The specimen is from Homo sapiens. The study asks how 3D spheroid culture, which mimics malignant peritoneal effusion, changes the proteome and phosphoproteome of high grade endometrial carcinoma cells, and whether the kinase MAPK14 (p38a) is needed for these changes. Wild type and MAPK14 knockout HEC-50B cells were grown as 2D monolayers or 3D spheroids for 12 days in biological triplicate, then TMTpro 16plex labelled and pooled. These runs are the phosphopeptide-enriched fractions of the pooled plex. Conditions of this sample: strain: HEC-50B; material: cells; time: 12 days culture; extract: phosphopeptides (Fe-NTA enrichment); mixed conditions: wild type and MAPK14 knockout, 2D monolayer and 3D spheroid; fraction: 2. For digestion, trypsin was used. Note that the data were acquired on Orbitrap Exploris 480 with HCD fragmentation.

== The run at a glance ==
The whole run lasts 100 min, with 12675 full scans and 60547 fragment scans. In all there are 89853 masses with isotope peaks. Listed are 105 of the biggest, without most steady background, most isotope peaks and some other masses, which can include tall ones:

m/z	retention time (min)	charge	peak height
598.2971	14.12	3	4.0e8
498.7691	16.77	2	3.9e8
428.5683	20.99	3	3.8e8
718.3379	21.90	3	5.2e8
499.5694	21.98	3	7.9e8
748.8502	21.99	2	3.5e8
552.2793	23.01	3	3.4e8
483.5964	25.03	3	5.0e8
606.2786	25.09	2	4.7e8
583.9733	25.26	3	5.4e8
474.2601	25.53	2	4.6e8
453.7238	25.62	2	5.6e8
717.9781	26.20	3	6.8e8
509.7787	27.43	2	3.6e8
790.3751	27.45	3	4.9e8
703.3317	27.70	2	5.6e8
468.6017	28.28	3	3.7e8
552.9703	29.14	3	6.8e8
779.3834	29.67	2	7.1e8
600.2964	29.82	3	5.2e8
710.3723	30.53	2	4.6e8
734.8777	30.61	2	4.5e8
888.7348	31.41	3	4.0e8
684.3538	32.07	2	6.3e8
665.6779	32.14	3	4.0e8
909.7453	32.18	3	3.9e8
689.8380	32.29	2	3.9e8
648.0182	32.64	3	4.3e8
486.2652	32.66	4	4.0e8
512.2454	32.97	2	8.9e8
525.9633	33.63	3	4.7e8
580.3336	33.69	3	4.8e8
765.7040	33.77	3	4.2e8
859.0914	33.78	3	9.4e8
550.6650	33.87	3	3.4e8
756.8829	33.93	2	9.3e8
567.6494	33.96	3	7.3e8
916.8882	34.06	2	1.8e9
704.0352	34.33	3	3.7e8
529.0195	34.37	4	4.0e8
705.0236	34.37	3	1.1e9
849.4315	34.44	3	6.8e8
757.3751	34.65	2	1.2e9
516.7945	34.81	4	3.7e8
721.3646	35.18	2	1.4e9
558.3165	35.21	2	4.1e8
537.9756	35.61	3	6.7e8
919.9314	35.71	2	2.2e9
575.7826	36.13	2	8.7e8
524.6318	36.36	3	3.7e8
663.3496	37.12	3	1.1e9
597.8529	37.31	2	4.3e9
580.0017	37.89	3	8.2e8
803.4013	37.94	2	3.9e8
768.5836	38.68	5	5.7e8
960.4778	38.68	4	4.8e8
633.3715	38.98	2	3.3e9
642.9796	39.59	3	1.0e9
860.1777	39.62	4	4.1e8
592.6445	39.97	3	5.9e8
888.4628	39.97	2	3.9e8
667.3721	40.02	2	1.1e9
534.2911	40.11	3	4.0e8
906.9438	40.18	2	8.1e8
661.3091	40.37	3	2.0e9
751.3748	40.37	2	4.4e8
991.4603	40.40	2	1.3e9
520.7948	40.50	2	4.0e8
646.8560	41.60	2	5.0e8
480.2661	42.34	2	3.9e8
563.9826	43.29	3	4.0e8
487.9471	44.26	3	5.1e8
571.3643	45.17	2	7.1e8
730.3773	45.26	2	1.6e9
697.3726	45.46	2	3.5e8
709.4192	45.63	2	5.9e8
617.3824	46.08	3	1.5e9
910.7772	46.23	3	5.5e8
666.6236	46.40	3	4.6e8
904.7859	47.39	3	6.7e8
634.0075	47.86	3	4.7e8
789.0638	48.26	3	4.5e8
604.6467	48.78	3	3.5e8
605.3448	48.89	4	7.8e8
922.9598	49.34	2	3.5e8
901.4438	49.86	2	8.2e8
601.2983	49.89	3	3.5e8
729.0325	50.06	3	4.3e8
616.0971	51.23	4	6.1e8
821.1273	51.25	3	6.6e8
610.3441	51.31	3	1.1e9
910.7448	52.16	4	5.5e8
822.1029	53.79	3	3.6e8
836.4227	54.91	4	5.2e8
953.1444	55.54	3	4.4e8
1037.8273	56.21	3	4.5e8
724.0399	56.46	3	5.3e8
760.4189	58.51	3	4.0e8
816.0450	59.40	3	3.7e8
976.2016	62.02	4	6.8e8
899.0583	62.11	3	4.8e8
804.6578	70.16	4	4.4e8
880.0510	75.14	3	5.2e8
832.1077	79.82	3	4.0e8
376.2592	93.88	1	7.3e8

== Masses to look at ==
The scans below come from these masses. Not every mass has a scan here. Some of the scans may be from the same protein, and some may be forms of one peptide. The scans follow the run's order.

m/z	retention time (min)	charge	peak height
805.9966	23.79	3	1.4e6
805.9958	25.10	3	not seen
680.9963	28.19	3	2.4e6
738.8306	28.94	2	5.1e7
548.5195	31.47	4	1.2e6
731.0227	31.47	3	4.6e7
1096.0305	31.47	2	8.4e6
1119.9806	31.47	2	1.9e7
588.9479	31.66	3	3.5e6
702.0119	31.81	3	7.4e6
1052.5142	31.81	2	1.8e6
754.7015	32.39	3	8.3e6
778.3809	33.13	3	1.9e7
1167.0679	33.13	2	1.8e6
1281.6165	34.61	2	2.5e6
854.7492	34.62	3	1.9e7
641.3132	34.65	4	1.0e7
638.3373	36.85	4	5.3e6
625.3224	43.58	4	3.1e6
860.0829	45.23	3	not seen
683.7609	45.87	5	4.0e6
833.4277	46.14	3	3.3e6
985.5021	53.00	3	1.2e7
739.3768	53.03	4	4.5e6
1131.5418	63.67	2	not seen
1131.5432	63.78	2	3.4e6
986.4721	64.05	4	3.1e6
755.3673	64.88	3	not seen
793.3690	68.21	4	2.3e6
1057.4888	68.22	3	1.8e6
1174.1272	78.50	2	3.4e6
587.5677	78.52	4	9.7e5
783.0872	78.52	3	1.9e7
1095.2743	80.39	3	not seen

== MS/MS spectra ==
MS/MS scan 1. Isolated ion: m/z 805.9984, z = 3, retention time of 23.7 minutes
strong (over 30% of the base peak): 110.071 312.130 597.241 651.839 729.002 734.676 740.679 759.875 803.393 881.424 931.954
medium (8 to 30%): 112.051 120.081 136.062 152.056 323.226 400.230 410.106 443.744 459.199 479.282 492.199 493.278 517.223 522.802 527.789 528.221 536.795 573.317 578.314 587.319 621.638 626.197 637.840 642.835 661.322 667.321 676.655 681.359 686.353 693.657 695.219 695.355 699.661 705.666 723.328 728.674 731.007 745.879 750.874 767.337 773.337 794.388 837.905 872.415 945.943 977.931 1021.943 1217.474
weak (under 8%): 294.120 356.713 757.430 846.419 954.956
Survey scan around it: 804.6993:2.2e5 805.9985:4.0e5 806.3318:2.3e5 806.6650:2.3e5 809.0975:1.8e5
Peak annotations: imm. H = 110.071; imm. F = 120.081; y3-H3PO4 = 312.130; b4++ = 356.713; b5++ = 400.230; y3 = 410.106; b6++ = 443.744; y4-H3PO4 = 459.199; b7++ = 493.278; b8-H2O++ = 527.789; b8++ = 536.795; b9-H2O++ = 578.314; b9++ = 587.319; y5-H2O = 626.197; b10-H2O++ = 642.835; b10++ = 651.839; b11-H2O++ = 686.353; b11++ = 695.355; b12-H2O++ = 750.874; b12++ = 759.875; parent-H3PO4+++ = 773.337; b13-H2O++ = 794.388; b13++ = 803.393; b14-H3PO4++ = 837.905; b15-H3PO4++ = 881.424; b16-H3PO4++ = 954.956
Candidates, best first:
- (tmtpro)-RGGHSSVSTESESS(ph)SFHS(ph)S [very weak, 35%]
- (tmtpro)-RGGHSSVSTESESSS(ph)FHS(ph)S [very weak, 30%]
- (tmtpro)-RGGHSSVSTESES(ph)SSFHS(ph)S [very weak, 20%]
- (tmtpro)-RGGHSSVSTES(ph)ESSSFHS(ph)S [very weak, 5%]
From: C-X-C chemokine receptor type 4 (CXCR4, P61073)

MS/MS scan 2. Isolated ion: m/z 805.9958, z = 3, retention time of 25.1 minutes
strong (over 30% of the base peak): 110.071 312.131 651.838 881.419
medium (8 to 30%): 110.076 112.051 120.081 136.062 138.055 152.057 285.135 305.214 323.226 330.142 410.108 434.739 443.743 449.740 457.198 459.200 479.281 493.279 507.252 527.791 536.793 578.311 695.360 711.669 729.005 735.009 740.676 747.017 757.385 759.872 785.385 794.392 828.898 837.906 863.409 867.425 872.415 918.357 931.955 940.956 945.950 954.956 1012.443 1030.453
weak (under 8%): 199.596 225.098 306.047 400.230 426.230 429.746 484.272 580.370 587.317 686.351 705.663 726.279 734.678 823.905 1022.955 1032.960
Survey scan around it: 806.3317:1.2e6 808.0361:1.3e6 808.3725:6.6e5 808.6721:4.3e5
Peak annotations: imm. H = 110.071; imm. F = 120.081; int HS = 225.098; int FH = 285.135; cleaved tag = 305.214; y3-H3PO4 = 312.131; b5++ = 400.230; y3 = 410.108; b6-H2O++ = 434.739; b6++ = 443.743; y4-H3PO4 = 459.200; b7-H2O++ = 484.272; b7++ = 493.279; b8-H2O++ = 527.791; b8++ = 536.793; b9-H2O++ = 578.311; b9++ = 587.317; b10++ = 651.838; b11-H2O++ = 686.351; b11++ = 695.360; b12++ = 759.872; b13-H3PO4++ = 794.392; b14-H3PO4++ = 837.906; b15-H3PO4++ = 881.419; b16-H3PO4++ = 954.956
Candidates, best first:
- (tmtpro)-RGGHSSVSTESES(ph)SSFHS(ph)S [weak, 55%]
- (tmtpro)-RGGHSSVSTESESS(ph)SFHS(ph)S [very weak, 20%]
- (tmtpro)-RGGHSSVSTES(ph)ESSSFHS(ph)S [very weak, 5%]
- (tmtpro)-RGGHSSVSTESES(ph)SSFHSS(ph) [very weak, 5%]
From: C-X-C chemokine receptor type 4 (CXCR4, P61073)

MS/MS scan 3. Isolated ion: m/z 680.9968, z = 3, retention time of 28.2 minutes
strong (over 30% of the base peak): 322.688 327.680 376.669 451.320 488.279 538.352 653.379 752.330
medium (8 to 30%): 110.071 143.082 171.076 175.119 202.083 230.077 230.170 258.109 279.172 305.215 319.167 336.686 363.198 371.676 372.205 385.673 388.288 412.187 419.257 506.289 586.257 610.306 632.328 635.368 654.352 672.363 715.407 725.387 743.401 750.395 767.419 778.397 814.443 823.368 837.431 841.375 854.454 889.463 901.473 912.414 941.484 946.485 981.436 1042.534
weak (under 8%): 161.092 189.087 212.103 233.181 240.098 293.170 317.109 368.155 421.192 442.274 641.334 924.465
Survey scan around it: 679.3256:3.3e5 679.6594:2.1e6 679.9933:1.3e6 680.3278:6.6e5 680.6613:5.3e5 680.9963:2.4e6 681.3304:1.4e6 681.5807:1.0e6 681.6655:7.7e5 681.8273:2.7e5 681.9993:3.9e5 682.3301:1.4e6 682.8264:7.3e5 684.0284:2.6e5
Peak annotations: int AA = 143.082; int ST-CO = 161.092; int ST-H2O = 171.076; int ST = 189.087; int SN = 202.083; int ND = 230.077; cleaved tag = 305.215; int SND = 317.109; b1 = 419.257; y1 = 451.320; b2-H3PO4 = 488.279; y2 = 538.352; b2 = 586.257; y3-H2O = 635.368; y3 = 653.379; b4-H3PO4 = 672.363; b5-H3PO4 = 743.401; y4-NH3 = 750.395; b4-H2O = 752.330; y4 = 767.419; b6-H3PO4 = 814.443; b5-H2O = 823.368; y5-NH3 = 837.431; b5 = 841.375; y5 = 854.454; b7-H3PO4 = 901.473; b6 = 912.414; y6-NH3 = 924.465; y6 = 941.484; b7-H2O = 981.436; y7 = 1042.534
Candidates, best first:
- (tmtpro)-NS(ph)PSAASTSSNDSK(tmtpro) [very strong, 99%]
From: Arginine-glutamic acid dipeptide repeats protein (RERE, Q9P2R6)

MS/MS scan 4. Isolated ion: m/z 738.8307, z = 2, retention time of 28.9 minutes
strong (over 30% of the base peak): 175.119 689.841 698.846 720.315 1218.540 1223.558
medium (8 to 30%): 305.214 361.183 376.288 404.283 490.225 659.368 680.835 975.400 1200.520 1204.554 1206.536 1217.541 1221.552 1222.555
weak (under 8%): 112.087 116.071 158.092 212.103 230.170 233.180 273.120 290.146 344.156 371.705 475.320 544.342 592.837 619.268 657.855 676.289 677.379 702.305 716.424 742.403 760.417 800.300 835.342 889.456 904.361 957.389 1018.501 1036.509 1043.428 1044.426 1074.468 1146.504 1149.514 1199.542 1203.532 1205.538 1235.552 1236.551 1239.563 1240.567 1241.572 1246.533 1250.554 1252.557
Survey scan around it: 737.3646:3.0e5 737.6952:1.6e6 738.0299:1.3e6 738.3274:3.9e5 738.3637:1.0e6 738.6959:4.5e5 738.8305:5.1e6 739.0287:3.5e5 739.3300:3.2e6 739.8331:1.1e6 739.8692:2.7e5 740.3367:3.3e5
Peak annotations: imm. R-NH3 = 112.087; y1-NH3 = 158.092; y1 = 175.119; y2-NH3 = 273.120; y2 = 290.146; cleaved tag = 305.214; y3-NH3 = 344.156; y3 = 361.183; a1 = 376.288; b1 = 404.283; b2 = 475.320; y4 = 490.225; b3-H3PO4 = 544.342; y5 = 619.268; b4-H3PO4 = 659.368; parent-H3PO4++ = 689.841; y6-H2O = 702.305; y6 = 720.315; b5-H3PO4 = 760.417; y7 = 835.342; b6-H3PO4 = 889.456; y8-H3PO4 = 904.361; y9-H3PO4 = 975.400; b7-H3PO4 = 1018.501; b9-H3PO4 = 1204.554
Candidates, best first:
- (tmtpro)-VAS(ph)DTEEADR [very strong, 99%]
From: Arginine-glutamic acid dipeptide repeats protein (RERE, Q9P2R6)

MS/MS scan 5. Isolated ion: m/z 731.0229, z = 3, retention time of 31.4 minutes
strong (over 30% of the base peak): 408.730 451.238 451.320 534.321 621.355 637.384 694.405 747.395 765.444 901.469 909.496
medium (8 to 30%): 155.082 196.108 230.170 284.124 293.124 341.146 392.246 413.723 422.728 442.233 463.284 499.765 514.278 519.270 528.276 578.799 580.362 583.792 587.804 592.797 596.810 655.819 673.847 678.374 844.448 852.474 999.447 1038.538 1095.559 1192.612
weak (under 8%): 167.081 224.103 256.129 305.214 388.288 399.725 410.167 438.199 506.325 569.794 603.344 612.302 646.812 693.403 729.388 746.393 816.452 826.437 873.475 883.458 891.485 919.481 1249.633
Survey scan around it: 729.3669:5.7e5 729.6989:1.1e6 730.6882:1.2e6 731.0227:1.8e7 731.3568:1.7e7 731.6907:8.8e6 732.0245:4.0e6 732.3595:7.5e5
Peak annotations: int PG = 155.082; int PGE = 284.124; cleaved tag = 305.214; int GPGE = 341.146; b1 = 392.246; int PGPGE = 438.199; y1 = 451.320; b2 = 463.284; a3 = 506.325; b3 = 534.321; y2 = 580.362; y10-H2O++ = 587.804; y10++ = 596.810; b4-H2O = 603.344; b4 = 621.355; y3 = 637.384; y12++ = 673.847; b5 = 678.374; y4 = 694.405; b6-H3PO4 = 747.395; y5 = 765.444; b7-H3PO4 = 844.448; y6 = 852.474; y7-H2O = 891.485; b8-H3PO4 = 901.469; y7 = 909.496; b8 = 999.447; y8 = 1038.538; y9 = 1095.559; y10 = 1192.612; y11 = 1249.633
Candidates, best first:
- (tmtpro)-SAASGS(ph)PGPGEGSAGGEK(tmtpro) [very strong, 99%]
From: Transcription intermediary factor 1-beta (TRIM28, Q13263)

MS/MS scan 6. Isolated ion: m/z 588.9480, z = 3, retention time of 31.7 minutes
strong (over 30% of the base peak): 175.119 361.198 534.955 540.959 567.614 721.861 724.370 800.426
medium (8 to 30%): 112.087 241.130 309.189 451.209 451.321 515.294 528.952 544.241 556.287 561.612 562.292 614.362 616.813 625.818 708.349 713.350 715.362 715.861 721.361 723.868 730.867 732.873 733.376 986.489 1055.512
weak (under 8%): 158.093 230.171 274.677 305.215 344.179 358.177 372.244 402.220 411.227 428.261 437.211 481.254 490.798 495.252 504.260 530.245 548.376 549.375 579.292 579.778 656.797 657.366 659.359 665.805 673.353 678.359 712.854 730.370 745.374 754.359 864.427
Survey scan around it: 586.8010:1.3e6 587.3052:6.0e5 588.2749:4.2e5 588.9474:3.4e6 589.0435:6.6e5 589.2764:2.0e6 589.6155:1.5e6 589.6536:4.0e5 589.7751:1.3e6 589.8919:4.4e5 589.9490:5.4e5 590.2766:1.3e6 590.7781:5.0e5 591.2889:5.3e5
Peak annotations: imm. R-NH3 = 112.087; y1-NH3 = 158.093; y1 = 175.119; b2++ = 274.677; cleaved tag = 305.215; b3-H3PO4++ = 309.189; b3++ = 358.177; b5-H3PO4++ = 402.220; y4-CH4SO = 428.261; b5++ = 451.209; b7-H3PO4++ = 495.252; y5-CH4SO = 515.294; b7++ = 544.241; parent-H3PO4+++ = 556.287; parent-CH4SO+++ = 567.614; y5 = 579.292; y6-CH4SO = 614.362; b10-H3PO4++ = 616.813; b10-H2O++ = 656.797; b10++ = 665.805; b11-H3PO4++ = 673.353; y6 = 678.359; b4-H2O = 754.359; y8-CH4SO = 800.426; y8 = 864.427; y10-CH4SO = 986.489
Candidates, best first:
- (tmtpro)-SRS(ph)GEGEVSGLM(ox)R [strong, 90%]
- (tmtpro)-S(ph)RSGEGEVSGLM(ox)R [very weak, 10%]
From: Transcription intermediary factor 1-beta (TRIM28, Q13263)

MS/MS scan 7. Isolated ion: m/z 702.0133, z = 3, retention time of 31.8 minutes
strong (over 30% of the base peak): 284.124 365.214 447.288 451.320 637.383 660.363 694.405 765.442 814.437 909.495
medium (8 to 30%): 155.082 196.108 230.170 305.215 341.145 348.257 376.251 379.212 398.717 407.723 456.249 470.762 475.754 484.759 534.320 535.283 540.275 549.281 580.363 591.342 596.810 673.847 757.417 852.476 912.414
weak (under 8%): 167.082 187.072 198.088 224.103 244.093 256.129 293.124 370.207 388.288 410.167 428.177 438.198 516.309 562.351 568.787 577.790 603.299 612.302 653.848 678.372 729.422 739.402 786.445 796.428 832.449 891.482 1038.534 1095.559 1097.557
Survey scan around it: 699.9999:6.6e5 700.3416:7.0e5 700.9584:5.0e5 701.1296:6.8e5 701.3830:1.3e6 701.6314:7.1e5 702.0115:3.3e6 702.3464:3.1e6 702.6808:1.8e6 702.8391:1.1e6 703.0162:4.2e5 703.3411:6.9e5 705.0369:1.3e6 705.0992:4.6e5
Against scan 5, the neutral mass is about 87.03 Da lighter. Recurring here: that scan's y4, y5, y6, y7, y8, y9, y10++ and y12++. Moved by the same mass: scan 5's b2 to 376.251 (b1 here), b3 to 447.288 (b2 here), b4 to 534.320 (b3 here), b5 to 591.342 (b4 here), b8 to 912.414 (b7 here).
Peak annotations: int PG = 155.082; int GE = 187.072; int GEG = 244.093; int PGE = 284.124; cleaved tag = 305.215; int GPGE = 341.145; a1 = 348.257; b1 = 376.251; int PGEGS = 428.177; int PGPGE = 438.198; b2 = 447.288; y1 = 451.320; b3-H2O = 516.309; b3 = 534.320; y2-H2O = 562.351; y2 = 580.363; b4 = 591.342; y10++ = 596.810; y3 = 637.383; b5-H3PO4 = 660.363; y12++ = 673.847; y4 = 694.405; b6-H3PO4 = 757.417; y5 = 765.442; b7-H3PO4 = 814.437; y6 = 852.476; y7-H2O = 891.482; y7 = 909.495; b7 = 912.414; y8 = 1038.534; y9 = 1095.559; b10-H3PO4 = 1097.557
Candidates, best first:
- (tmtpro)-AASGS(ph)PGPGEGSAGGEK(tmtpro) [very strong, 99%]
From: Transcription intermediary factor 1-beta (TRIM28, Q13263)

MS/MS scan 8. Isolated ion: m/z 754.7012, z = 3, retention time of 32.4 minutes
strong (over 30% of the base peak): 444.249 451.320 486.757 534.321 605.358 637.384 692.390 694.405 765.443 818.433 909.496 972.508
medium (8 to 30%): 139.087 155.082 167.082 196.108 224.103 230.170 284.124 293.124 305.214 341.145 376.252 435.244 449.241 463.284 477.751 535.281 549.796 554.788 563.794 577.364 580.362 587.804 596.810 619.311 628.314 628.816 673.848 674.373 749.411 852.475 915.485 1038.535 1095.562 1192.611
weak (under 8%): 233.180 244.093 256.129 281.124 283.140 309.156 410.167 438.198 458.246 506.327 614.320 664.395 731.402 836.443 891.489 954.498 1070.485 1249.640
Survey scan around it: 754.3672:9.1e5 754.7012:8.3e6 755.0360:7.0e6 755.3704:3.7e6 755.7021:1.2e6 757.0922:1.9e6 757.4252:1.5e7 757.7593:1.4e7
Relative to scan 5, the neutral mass is about 71.03 Da heavier. Shared peaks include that scan's y6, y7, y8, y9, y10, y10++, y11 and y12++. Shifted by that mass: that scan's b1 to 463.284 (b2 here), b2 to 534.321 (b3 here), b3 to 605.358 (b4 here), b4 to 692.390 (b5 here), b5 to 749.411 (b6 here).
Peak annotations: int PG = 155.082; int GEG = 244.093; int PGE = 284.124; cleaved tag = 305.214; int PGPG = 309.156; int GPGE = 341.145; b1 = 376.252; int PGPGE = 438.198; y1 = 451.320; b2 = 463.284; a3 = 506.327; b3 = 534.321; a4 = 577.364; y2 = 580.362; y10-H2O++ = 587.804; y10++ = 596.810; b4 = 605.358; y3 = 637.384; a5 = 664.395; y12++ = 673.848; b5-H2O = 674.373; b5 = 692.390; y4 = 694.405; b6-H2O = 731.402; b6 = 749.411; y5 = 765.443; b7-H3PO4 = 818.433; y6 = 852.475; y7-H2O = 891.489; y7 = 909.496; b8-H3PO4 = 915.485; b9-H3PO4 = 972.508; y8 = 1038.535; b9 = 1070.485; y9 = 1095.562; y10 = 1192.611; y11 = 1249.640
Candidates, best first:
- (tmtpro)-ASAASGS(ph)PGPGEGSAGGEK(tmtpro) [very strong, 99%]
From: Transcription intermediary factor 1-beta (TRIM28, Q13263)

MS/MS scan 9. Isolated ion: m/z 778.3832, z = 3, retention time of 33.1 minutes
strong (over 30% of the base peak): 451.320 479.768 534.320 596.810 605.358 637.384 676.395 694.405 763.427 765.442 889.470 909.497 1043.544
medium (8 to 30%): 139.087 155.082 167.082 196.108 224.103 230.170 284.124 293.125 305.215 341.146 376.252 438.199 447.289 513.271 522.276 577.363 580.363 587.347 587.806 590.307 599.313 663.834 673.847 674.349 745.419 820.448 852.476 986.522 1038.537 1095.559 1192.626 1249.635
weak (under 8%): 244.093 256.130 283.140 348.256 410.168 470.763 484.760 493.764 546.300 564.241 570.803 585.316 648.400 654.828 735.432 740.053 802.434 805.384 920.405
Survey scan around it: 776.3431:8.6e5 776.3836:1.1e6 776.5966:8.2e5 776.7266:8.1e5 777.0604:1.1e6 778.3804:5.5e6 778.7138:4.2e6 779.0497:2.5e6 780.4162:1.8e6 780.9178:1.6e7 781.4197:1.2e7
Against scan 8, this peptide measures about 71.05 Da heavier. Recurring here: that scan's y5, y6, y7, y8, y9, y10++, y11 and y12++. Shifted by that mass: scan 8's b2 to 534.320 (b3 here), b3 to 605.358 (b4 here), b4 to 676.395 (b5 here), b5 to 763.427 (b6 here), b6 to 820.448 (b7 here).
Peak annotations: int PG = 155.082; int GEG = 244.093; int PGE = 284.124; cleaved tag = 305.215; int GPGE = 341.146; a1 = 348.256; b1 = 376.252; int PGPGE = 438.199; b2 = 447.289; y1 = 451.320; b3 = 534.320; a4 = 577.363; y2 = 580.363; b4-H2O = 587.347; y10-H2O++ = 587.806; y10++ = 596.810; b4 = 605.358; y3 = 637.384; a5 = 648.400; y12++ = 673.847; y12++ M+1 = 674.349; b5 = 676.395; y4 = 694.405; a6 = 735.432; b6-H2O = 745.419; b6 = 763.427; y5 = 765.442; b7-H2O = 802.434; b7 = 820.448; y6 = 852.476; b8-H3PO4 = 889.470; y7 = 909.497; b9-H3PO4 = 986.522; y8 = 1038.537; b10-H3PO4 = 1043.544; y9 = 1095.559; y11 = 1249.635
Candidates, best first:
- (tmtpro)-AASAASGS(ph)PGPGEGSAGGEK(tmtpro) [very strong, 99%]
From: Transcription intermediary factor 1-beta (TRIM28, Q13263)

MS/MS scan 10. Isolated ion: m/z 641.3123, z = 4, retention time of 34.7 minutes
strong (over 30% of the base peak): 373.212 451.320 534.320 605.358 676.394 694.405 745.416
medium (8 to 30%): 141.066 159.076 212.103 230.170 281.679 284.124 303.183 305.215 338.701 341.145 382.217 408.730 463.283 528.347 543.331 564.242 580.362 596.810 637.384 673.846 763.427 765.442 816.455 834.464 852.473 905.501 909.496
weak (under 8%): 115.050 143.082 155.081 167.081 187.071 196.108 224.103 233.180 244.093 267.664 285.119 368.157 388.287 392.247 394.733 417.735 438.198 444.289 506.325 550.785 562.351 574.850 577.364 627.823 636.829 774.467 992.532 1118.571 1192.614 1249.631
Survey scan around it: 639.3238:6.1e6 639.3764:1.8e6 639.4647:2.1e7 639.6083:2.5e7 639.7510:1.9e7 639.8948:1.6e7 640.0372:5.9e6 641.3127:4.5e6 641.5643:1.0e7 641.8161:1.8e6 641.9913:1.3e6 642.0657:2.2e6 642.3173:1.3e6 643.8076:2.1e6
Relative to scan 9, this peptide measures about 229.09 Da heavier. Recurring here: that scan's y3, y4, y5, y6, y7, y10++, y11 and y12++. Moved by the same mass: that scan's b1 to 605.358 (b4 here), b2 to 676.394 (b5 here), b3 to 763.427 (b6 here), b4 to 834.464 (b7 here), b5 to 905.501 (b8 here).
Peak annotations: int GG = 115.050; int AS-H2O = 141.066; int AA = 143.082; int PG = 155.081; int AS = 159.076; int GE = 187.071; int GPG = 212.103; int GEG = 244.093; y2-H2O++ = 281.679; int PGE = 284.124; cleaved tag = 305.215; y4-H2O++ = 338.701; int GPGE = 341.145; b1 = 392.247; y6-H2O++ = 417.735; int PGPGE = 438.198; y1 = 451.320; b2 = 463.283; a3 = 506.325; b3 = 534.320; y2-H2O = 562.351; a4 = 577.364; y2 = 580.362; y10++ = 596.810; b4 = 605.358; y3 = 637.384; y12++ = 673.846; b5 = 676.394; y4 = 694.405; b6-H2O = 745.416; b6 = 763.427; y5 = 765.442; b7-H2O = 816.455; b7 = 834.464; y6 = 852.473; b8 = 905.501; y7 = 909.496; b9 = 992.532; b11-H3PO4 = 1118.571; y10 = 1192.614; y11 = 1249.631
Candidates, best first:
- (tmtpro)-SAAAASAASGS(ph)PGPGEGSAGGEK(tmtpro) [strong, 95%]
From: Transcription intermediary factor 1-beta (TRIM28, Q13263)

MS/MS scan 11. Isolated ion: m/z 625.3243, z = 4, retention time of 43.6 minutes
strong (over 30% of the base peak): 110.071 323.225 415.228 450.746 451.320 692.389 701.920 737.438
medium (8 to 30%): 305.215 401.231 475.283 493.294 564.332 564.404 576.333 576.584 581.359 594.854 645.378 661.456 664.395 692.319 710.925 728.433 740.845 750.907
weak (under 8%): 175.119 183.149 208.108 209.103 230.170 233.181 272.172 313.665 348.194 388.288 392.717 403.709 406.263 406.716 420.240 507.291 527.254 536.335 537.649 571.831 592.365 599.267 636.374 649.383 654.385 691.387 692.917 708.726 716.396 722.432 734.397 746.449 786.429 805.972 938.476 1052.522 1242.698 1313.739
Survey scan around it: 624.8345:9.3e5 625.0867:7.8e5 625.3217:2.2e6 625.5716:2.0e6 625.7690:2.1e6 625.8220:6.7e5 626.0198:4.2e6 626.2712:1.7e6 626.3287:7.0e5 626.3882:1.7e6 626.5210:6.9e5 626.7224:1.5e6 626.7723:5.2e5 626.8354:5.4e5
Peak annotations: imm. H = 110.071; int HA = 209.103; cleaved tag = 305.215; b1 = 406.263; b5-NH3++ = 406.716; b5++ = 415.228; b6++ = 450.746; y1 = 451.320; b2-H2O = 475.283; b2 = 493.294; b7++ = 507.291; a3 = 536.335; b3 = 564.332; y2 = 564.404; a4 = 664.395; b4 = 692.389; y11-H3PO4++ = 750.907; y12-H3PO4++ = 786.429
Candidates, best first:
- (tmtpro)-TSAQHALTSVS(ph)RGSS(ph)LK(tmtpro) [very weak, 10%]
- (tmtpro)-TSAQHALTS(ph)VS(ph)RGSSLK(tmtpro) [very weak, 10%]
- (tmtpro)-TSAQHALTS(ph)VSRGSS(ph)LK(tmtpro) [very weak, 10%]
- (tmtpro)-TSAQHALTSVS(ph)RGS(ph)SLK(tmtpro) [very weak, 10%]
From: C-X-C chemokine receptor type 4 (CXCR4, P61073), if the peptide is right

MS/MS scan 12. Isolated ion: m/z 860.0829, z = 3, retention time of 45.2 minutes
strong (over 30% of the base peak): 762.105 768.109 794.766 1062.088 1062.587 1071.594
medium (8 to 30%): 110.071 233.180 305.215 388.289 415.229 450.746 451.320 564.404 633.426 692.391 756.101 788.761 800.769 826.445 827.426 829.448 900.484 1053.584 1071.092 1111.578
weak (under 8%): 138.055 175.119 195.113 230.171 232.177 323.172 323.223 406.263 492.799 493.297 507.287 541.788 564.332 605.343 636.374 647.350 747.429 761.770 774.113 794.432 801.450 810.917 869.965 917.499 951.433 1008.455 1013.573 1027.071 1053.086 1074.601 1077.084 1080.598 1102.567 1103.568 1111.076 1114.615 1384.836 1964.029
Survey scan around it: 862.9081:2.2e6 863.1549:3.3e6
Peak annotations: imm. H = 110.071; cleaved tag = 305.215; b1 = 406.263; b5++ = 415.229; b6++ = 450.746; y1 = 451.320; b2 = 493.297; b7++ = 507.287; b3 = 564.332; y2 = 564.404; y3-H3PO4 = 633.426; b4 = 692.391; a5 = 801.450; parent-H3PO4+++ = 827.426; b5 = 829.448; b6 = 900.484; b7 = 1013.573; b8 = 1114.615
Candidates, best first:
- (tmtpro)-TSAQHALTSVS(ph)RGS(ph)S(ph)LK(tmtpro) [very weak, 35%]
- (tmtpro)-TSAQHALTS(ph)VSRGS(ph)S(ph)LK(tmtpro) [very weak, 30%]
- (tmtpro)-TSAQHALTS(ph)VS(ph)RGSS(ph)LK(tmtpro) [very weak, 25%]
From: C-X-C chemokine receptor type 4 (CXCR4, P61073)

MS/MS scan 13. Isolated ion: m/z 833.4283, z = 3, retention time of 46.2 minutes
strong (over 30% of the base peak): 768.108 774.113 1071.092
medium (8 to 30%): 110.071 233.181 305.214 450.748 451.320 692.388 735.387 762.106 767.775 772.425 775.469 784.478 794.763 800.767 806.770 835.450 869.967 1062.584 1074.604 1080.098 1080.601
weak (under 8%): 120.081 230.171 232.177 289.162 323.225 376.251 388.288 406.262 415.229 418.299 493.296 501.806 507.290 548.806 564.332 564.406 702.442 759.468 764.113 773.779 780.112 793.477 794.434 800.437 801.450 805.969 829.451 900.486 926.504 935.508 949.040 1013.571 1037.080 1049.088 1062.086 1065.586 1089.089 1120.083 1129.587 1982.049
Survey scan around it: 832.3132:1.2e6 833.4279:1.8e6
Peak annotations: imm. H = 110.071; cleaved tag = 305.214; b1 = 406.262; b5++ = 415.229; b6++ = 450.748; y1 = 451.320; b2 = 493.296; b7++ = 507.290; b8-H2O++ = 548.806; b3 = 564.332; y2 = 564.406; b4 = 692.388; b12++ = 772.425; parent-H3PO4+++ = 800.767; a5 = 801.450; b5 = 829.451; b14-H3PO4++ = 835.450; b6 = 900.486; b7 = 1013.571
Candidates, best first:
- (tmtpro)-TSAQHALTSVSRGS(ph)S(ph)LK(tmtpro) [moderate, 65%]
- (tmtpro)-TSAQHALT(ph)SVSRGSS(ph)LK(tmtpro) [very weak, 15%]
From: C-X-C chemokine receptor type 4 (CXCR4, P61073), if the peptide is right

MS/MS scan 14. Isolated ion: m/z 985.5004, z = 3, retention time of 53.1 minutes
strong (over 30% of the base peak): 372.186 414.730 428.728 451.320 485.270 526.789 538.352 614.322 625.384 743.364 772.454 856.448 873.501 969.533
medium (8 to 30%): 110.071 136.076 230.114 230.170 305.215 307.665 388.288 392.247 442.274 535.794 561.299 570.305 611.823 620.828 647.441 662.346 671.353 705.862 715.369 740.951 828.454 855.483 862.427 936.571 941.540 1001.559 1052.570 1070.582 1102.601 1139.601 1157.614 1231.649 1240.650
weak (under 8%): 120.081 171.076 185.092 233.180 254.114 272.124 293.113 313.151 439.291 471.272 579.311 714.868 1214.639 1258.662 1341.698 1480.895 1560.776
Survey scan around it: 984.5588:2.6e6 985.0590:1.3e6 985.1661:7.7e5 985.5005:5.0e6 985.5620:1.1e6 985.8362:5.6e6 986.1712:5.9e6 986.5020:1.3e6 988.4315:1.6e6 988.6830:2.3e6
Peak annotations: imm. H = 110.071; imm. F = 120.081; imm. Y = 136.076; int TQ = 230.114; int YE = 293.113; cleaved tag = 305.215; b3++ = 307.665; b4++ = 372.186; b5++ = 428.728; b1 = 442.274; y1 = 451.320; b6++ = 485.270; b7-H2O++ = 526.789; b7++ = 535.794; y2 = 538.352; b8-H2O++ = 570.305; b8++ = 579.311; b3 = 614.322; b9-H2O++ = 620.828; y3 = 625.384; b10-H2O++ = 671.353; b11-H2O++ = 714.868; a4 = 715.369; b4 = 743.364; y4 = 772.454; a5 = 828.454; y5-H2O = 855.483; b5 = 856.448; b13++ = 862.427; y5 = 873.501; a6 = 941.540; b6 = 969.533; y6 = 1001.559; b7-H2O = 1052.570; b7 = 1070.582; y7 = 1102.601; b8-H2O = 1139.601; b8 = 1157.614; y8 = 1231.649; b9-H2O = 1240.650; b9 = 1258.662; b10-H2O = 1341.698; b12 = 1560.776
Candidates, best first:
- (tmtpro)-HGDEIITSTTSNYETQTFSSK(tmtpro) [very strong, 99%]
From: Pre-mRNA-processing-splicing factor 8 (PRPF8, Q6P2Q9)

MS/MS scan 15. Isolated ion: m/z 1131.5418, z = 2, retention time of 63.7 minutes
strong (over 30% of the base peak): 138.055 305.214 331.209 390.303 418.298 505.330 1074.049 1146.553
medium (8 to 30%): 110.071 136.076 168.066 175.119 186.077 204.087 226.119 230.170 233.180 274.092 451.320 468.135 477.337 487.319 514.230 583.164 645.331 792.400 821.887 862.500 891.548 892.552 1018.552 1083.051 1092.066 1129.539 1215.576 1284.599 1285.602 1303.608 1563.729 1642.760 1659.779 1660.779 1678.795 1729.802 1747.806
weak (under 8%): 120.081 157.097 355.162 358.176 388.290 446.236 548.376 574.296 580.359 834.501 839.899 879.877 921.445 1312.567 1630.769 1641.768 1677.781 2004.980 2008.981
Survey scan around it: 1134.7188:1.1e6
Peak annotations: imm. F = 120.081; imm. Y = 136.076; int VG = 157.097; y1 = 175.119; int PQ = 226.119; cleaved tag = 305.214; y3 = 331.209; int PQE = 355.162; int PPY = 358.176; a1 = 390.303; b1 = 418.298; y4 = 446.236; a2 = 477.337; b2-H2O = 487.319; b2 = 505.330; y5 = 574.296; y6 = 645.331; y7 = 792.400; a5 = 834.501; b5 = 862.500; y8 = 921.445; b7-H3PO4 = 1018.552; y10 = 1146.553; y11-H3PO4 = 1215.576; y15-H3PO4 = 1659.779
Candidates, best first:
- (tmtpro)-LSPPYSS(ph)PQEFAQDVGR [strong, 95%]
From: Transcription intermediary factor 1-beta (TRIM28, Q13263)

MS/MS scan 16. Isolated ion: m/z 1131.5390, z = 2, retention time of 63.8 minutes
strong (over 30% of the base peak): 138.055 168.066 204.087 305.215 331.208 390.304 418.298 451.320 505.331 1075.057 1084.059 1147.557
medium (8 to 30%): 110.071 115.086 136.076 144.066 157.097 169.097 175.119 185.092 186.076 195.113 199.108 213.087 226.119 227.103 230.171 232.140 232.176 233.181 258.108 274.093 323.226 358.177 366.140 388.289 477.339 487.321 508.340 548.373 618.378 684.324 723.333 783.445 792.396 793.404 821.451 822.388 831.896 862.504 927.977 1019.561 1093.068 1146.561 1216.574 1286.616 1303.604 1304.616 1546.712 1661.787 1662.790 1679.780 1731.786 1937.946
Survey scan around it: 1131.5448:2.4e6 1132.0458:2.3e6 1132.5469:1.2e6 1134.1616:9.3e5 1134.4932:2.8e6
Same precursor as scan 15 and at about the same time. Recurring here: scan 15's b1, b2, b5, y1, y3, y7 and y10.
Peak annotations: imm. Y = 136.076; y1 = 175.119; y2 = 232.140; cleaved tag = 305.215; y3 = 331.208; int PPY = 358.177; a1 = 390.304; b1 = 418.298; a2 = 477.339; b2-H2O = 487.321; b2 = 505.331; y7 = 792.396; b5 = 862.504; y10 = 1146.561
Candidates, best first:
- (tmtpro)-LSPPYSS(ph)PQEFAQDVGR [moderate, 75%]
- (tmtpro)-LSPPYS(ph)SPQEFAQDVGR [very weak, 20%]
From: Transcription intermediary factor 1-beta (TRIM28, Q13263)

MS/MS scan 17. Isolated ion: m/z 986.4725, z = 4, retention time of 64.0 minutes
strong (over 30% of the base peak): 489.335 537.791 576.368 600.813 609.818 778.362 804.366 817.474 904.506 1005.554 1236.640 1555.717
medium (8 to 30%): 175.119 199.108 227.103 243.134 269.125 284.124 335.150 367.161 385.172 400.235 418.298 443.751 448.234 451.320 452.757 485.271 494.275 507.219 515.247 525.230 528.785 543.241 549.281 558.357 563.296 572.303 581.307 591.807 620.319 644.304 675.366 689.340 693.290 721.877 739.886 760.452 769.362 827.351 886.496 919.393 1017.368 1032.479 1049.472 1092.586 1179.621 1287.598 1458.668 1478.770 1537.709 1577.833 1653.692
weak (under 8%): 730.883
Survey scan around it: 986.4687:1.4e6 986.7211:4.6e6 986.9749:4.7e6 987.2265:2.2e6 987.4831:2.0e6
Peak annotations: y1 = 175.119; int PE-CO = 199.108; int PE = 227.103; int LE = 243.134; int PGGG = 269.125; int PEG = 284.124; y2 = 335.150; int PEGT = 385.172; b1 = 418.298; y3 = 448.234; b2 = 489.335; int PEGTSA = 543.241; y4 = 549.281; b3-H2O = 558.357; b3 = 576.368; y5 = 620.319; y12-H3PO4++ = 644.304; y6-H3PO4 = 689.340; y12++ = 693.290; b5 = 760.452; y16-H3PO4++ = 778.362; y7-H3PO4 = 804.366; b6 = 817.474; y16++ = 827.351; b7-H2O = 886.496; b7 = 904.506; y8-H3PO4 = 919.393; b8 = 1005.554; y8 = 1017.368; y9-H3PO4 = 1032.479; y22-H3PO4++ = 1049.472; b9 = 1092.586; b10 = 1179.621; b11 = 1236.640; y12-H3PO4 = 1287.598; y15-H3PO4 = 1458.668; b13 = 1478.770; y16-H3PO4 = 1555.717; b14 = 1577.833; y16 = 1653.692
Candidates, best first:
- (tmtpro)-LASPSGSTSSGLEVVAPEGTSAPGGGPGTLDDS(ph)ATIC(cam)R [very strong, 99%]
From: Transcription intermediary factor 1-beta (TRIM28, Q13263)

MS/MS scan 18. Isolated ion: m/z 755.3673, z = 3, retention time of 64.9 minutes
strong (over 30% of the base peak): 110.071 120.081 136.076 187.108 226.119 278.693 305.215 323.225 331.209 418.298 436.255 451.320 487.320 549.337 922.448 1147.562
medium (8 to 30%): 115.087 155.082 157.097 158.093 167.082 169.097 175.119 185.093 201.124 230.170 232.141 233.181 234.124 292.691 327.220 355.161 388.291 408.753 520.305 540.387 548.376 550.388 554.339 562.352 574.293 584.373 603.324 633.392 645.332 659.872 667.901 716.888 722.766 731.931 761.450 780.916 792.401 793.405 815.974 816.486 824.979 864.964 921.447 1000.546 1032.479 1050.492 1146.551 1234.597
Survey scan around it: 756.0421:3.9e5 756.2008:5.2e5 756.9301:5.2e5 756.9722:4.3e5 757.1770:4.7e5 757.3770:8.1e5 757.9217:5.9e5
Peak annotations: imm. F = 120.081; imm. Y = 136.076; y1-NH3 = 158.093; y1 = 175.119; y2 = 232.141; cleaved tag = 305.215; y3 = 331.209; int PQE = 355.161; b1 = 418.298; b2-H3PO4 = 487.320; y5 = 574.293; b3-H3PO4 = 584.373; y6 = 645.332; y7 = 792.401; y7 M+1 = 793.405; y8 = 921.447; y8 M+1 = 922.448; y9-NH3 = 1032.479; y10 = 1146.551; y10 M+1 = 1147.562
Candidates, best first:
- (tmtpro)-LS(ph)PPYSSPQEFAQDVGR via the M+2 peak [strong, 95%]
From: Transcription intermediary factor 1-beta (TRIM28, Q13263)

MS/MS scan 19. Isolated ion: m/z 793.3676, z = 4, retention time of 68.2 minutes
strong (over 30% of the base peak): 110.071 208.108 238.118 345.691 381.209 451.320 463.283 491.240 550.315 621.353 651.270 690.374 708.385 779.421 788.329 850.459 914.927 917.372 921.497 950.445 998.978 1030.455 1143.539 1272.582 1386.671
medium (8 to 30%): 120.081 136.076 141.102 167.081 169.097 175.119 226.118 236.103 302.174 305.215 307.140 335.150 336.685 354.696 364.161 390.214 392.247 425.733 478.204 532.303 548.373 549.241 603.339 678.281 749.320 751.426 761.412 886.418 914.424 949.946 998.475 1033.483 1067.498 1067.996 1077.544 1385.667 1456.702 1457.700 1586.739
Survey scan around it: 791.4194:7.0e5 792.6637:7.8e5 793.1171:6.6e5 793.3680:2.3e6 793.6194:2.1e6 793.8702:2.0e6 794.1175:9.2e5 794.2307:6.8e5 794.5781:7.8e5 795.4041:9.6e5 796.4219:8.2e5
Peak annotations: imm. H = 110.071; int PA-CO = 141.102; int PA = 169.097; y1 = 175.119; int PAG = 226.118; cleaved tag = 305.215; y2 = 335.150; b1 = 392.247; b2 = 463.283; y4 = 491.240; b3-H2O = 532.303; b3 = 550.315; b4-H2O = 603.339; b4 = 621.353; y5 = 651.270; b5-H2O = 690.374; b5 = 708.385; a6 = 751.426; b6-H2O = 761.412; b6 = 779.421; y6 = 788.329; b7 = 850.459; y17++ = 914.424; y17++ M+1 = 914.927; y7 = 917.372; b8 = 921.497; y18++ = 949.946; y18++ M+1 = 950.445; y19++ = 998.475; y8 = 1030.455; b10-H3PO4 = 1077.544; y9 = 1143.539; b11 = 1272.582; y11 = 1385.667; y11 M+1 = 1386.671; y12 = 1456.702; y12 M+1 = 1457.700
Candidates, best first:
- (tmtpro)-SASASAAASS(ph)PAGGGAEALELLEHC(cam)GVC(cam)R [strong, 85%]
- (tmtpro)-SASASAAAS(ph)SPAGGGAEALELLEHC(cam)GVC(cam)R [very weak, 10%]
From: Transcription intermediary factor 1-beta (TRIM28, Q13263)

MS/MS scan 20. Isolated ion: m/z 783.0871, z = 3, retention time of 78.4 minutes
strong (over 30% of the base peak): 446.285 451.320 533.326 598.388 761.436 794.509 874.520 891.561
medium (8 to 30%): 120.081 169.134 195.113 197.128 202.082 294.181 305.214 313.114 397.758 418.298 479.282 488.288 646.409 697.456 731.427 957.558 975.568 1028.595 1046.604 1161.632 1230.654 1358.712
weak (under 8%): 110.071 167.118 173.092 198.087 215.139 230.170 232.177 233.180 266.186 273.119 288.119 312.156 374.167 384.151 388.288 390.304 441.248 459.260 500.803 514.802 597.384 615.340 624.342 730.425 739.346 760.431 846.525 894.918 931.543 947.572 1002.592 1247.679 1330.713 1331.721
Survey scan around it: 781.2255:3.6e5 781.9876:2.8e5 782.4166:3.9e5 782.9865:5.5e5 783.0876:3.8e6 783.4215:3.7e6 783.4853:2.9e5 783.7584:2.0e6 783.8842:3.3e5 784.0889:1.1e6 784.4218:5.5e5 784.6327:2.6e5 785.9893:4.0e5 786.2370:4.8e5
Peak annotations: imm. F = 120.081; int PP-CO = 167.118; int PV-CO = 169.134; int TA = 173.092; int PP = 195.113; int PV = 197.128; int LT = 215.139; int TAD = 288.119; int PPV = 294.181; cleaved tag = 305.214; a1 = 390.304; y4++ = 397.758; b1 = 418.298; int PPVF = 441.248; y5++ = 446.285; y1 = 451.320; b2 = 533.326; y2 = 598.388; b3 = 646.409; y3 = 697.456; b4 = 761.436; y4 = 794.509; a5 = 846.525; b5 = 874.520; y5 = 891.561; a6 = 947.572; b6-H2O = 957.558; b6 = 975.568; y6-NH3 = 1002.592; b7-H2O = 1028.595; b7 = 1046.604; b8 = 1161.632; b9-H3PO4 = 1230.654; b10-H3PO4 = 1358.712
Candidates, best first:
- (tmtpro)-LDLDLTADS(ph)QPPVFK(tmtpro) [very strong, 99%]
From: Transcription intermediary factor 1-beta (TRIM28, Q13263)

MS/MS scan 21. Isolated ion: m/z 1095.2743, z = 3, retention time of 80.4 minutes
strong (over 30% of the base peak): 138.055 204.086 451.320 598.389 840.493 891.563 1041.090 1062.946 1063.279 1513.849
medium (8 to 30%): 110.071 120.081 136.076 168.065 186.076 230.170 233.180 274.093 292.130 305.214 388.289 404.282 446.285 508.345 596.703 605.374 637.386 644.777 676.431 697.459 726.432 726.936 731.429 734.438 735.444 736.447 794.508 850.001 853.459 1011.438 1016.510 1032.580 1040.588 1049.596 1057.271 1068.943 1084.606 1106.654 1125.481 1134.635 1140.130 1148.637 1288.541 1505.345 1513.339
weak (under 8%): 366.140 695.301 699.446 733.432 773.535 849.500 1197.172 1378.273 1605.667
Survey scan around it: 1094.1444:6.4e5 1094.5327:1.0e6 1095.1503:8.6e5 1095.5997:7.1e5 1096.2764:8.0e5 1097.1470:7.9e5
Peak annotations: imm. F = 120.081; cleaved tag = 305.214; int LT(ph)A = 366.140; b1 = 404.282; y5++ = 446.285; y1 = 451.320; y2 = 598.389; y3 = 697.459; b10-H2O++ = 726.432; b10-NH3++ = 726.936; b10++ = 735.444; y4 = 794.508; b12-H2O++ = 840.493; b12++ = 849.500; b12++ M+1 = 850.001; y5 = 891.563; b16-H3PO4++ = 1040.588; b16-H3PO4++ M+1 = 1041.090; y7 = 1106.654
Candidates, best first:
- (tmtpro)-VPRVSLERLDLDLT(ph)ADSQPPVFK(tmtpro) [weak, 50%]
- (tmtpro)-VPRVS(ph)LERLDLDLTADSQPPVFK(tmtpro) [very weak, 35%]
- (tmtpro)-VPRVSLERLDLDLTADS(ph)QPPVFK(tmtpro) [very weak, 5%]
From: Transcription intermediary factor 1-beta (TRIM28, Q13263)

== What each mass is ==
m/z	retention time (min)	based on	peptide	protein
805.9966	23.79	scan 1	(tmtpro)-RGGHSSVSTESESS(ph)SFHS(ph)S (site uncertain)	CXCR4
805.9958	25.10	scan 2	(tmtpro)-RGGHSSVSTESES(ph)SSFHS(ph)S (site uncertain)	CXCR4
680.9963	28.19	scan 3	(tmtpro)-NS(ph)PSAASTSSNDSK(tmtpro)	RERE
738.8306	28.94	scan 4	(tmtpro)-VAS(ph)DTEEADR	RERE
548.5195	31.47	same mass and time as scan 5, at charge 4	(tmtpro)-SAASGS(ph)PGPGEGSAGGEK(tmtpro)	TRIM28
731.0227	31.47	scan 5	(tmtpro)-SAASGS(ph)PGPGEGSAGGEK(tmtpro)	TRIM28
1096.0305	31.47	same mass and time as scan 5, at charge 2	(tmtpro)-SAASGS(ph)PGPGEGSAGGEK(tmtpro)	TRIM28
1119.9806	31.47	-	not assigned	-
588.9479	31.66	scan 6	(tmtpro)-SRS(ph)GEGEVSGLM(ox)R (site uncertain)	TRIM28
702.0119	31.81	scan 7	(tmtpro)-AASGS(ph)PGPGEGSAGGEK(tmtpro)	TRIM28
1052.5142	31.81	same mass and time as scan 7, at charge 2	(tmtpro)-AASGS(ph)PGPGEGSAGGEK(tmtpro)	TRIM28
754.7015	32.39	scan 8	(tmtpro)-ASAASGS(ph)PGPGEGSAGGEK(tmtpro)	TRIM28
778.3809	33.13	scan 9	(tmtpro)-AASAASGS(ph)PGPGEGSAGGEK(tmtpro)	TRIM28
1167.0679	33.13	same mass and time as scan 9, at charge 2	(tmtpro)-AASAASGS(ph)PGPGEGSAGGEK(tmtpro)	TRIM28
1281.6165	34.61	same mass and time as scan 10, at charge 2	(tmtpro)-SAAAASAASGS(ph)PGPGEGSAGGEK(tmtpro)	TRIM28
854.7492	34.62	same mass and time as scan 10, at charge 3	(tmtpro)-SAAAASAASGS(ph)PGPGEGSAGGEK(tmtpro)	TRIM28
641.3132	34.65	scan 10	(tmtpro)-SAAAASAASGS(ph)PGPGEGSAGGEK(tmtpro)	TRIM28
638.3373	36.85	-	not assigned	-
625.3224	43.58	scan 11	(tmtpro)-TSAQHALTSVS(ph)RGSS(ph)LK(tmtpro) (only a guess)	CXCR4, if the peptide is right
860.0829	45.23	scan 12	(tmtpro)-TSAQHALTSVS(ph)RGS(ph)S(ph)LK(tmtpro) (site uncertain)	CXCR4
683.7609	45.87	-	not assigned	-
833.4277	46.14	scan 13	(tmtpro)-TSAQHALTSVSRGS(ph)S(ph)LK(tmtpro) (uncertain)	CXCR4, if the peptide is right
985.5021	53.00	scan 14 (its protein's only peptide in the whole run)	(tmtpro)-HGDEIITSTTSNYETQTFSSK(tmtpro)	PRPF8 (rests on one peptide)
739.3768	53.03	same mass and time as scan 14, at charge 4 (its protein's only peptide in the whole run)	(tmtpro)-HGDEIITSTTSNYETQTFSSK(tmtpro)	PRPF8 (rests on one peptide)
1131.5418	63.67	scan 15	(tmtpro)-LSPPYSS(ph)PQEFAQDVGR	TRIM28
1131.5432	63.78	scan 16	(tmtpro)-LSPPYSS(ph)PQEFAQDVGR (site uncertain)	TRIM28
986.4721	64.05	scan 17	(tmtpro)-LASPSGSTSSGLEVVAPEGTSAPGGGPGTLDDS(ph)ATIC(cam)R	TRIM28
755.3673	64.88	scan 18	(tmtpro)-LS(ph)PPYSSPQEFAQDVGR via the M+2 peak	TRIM28
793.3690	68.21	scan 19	(tmtpro)-SASASAAASS(ph)PAGGGAEALELLEHC(cam)GVC(cam)R (site uncertain)	TRIM28
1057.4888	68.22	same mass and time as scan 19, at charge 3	(tmtpro)-SASASAAASS(ph)PAGGGAEALELLEHC(cam)GVC(cam)R (site uncertain)	TRIM28
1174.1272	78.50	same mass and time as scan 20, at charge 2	(tmtpro)-LDLDLTADS(ph)QPPVFK(tmtpro)	TRIM28
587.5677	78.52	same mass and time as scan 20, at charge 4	(tmtpro)-LDLDLTADS(ph)QPPVFK(tmtpro)	TRIM28
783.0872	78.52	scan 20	(tmtpro)-LDLDLTADS(ph)QPPVFK(tmtpro)	TRIM28
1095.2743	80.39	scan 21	(tmtpro)-VPRVSLERLDLDLT(ph)ADSQPPVFK(tmtpro) (site uncertain)	TRIM28

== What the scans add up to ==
- Scans 1, 2 and 12: 2 peptides of C-X-C chemokine receptor type 4 (CXCR4, P61073). These scans cover residues 311-327 and 334-352 of its 352 residues. Scans 11 and 13 may belong here too.
- Scans 3 and 4: 2 peptides of Arginine-glutamic acid dipeptide repeats protein (RERE, Q9P2R6). These scans cover residues 612-625 and 654-663 of its 1566 residues.
- Scans 5, 6, 7, 8, 9, 10, 15, 16, 17, 18, 19, 20 and 21: 11 peptides of Transcription intermediary factor 1-beta (TRIM28, Q13263). These scans cover residues 9-31, 41-69, 471-483, 485-507, 592-629 and 751-767 of its 835 residues.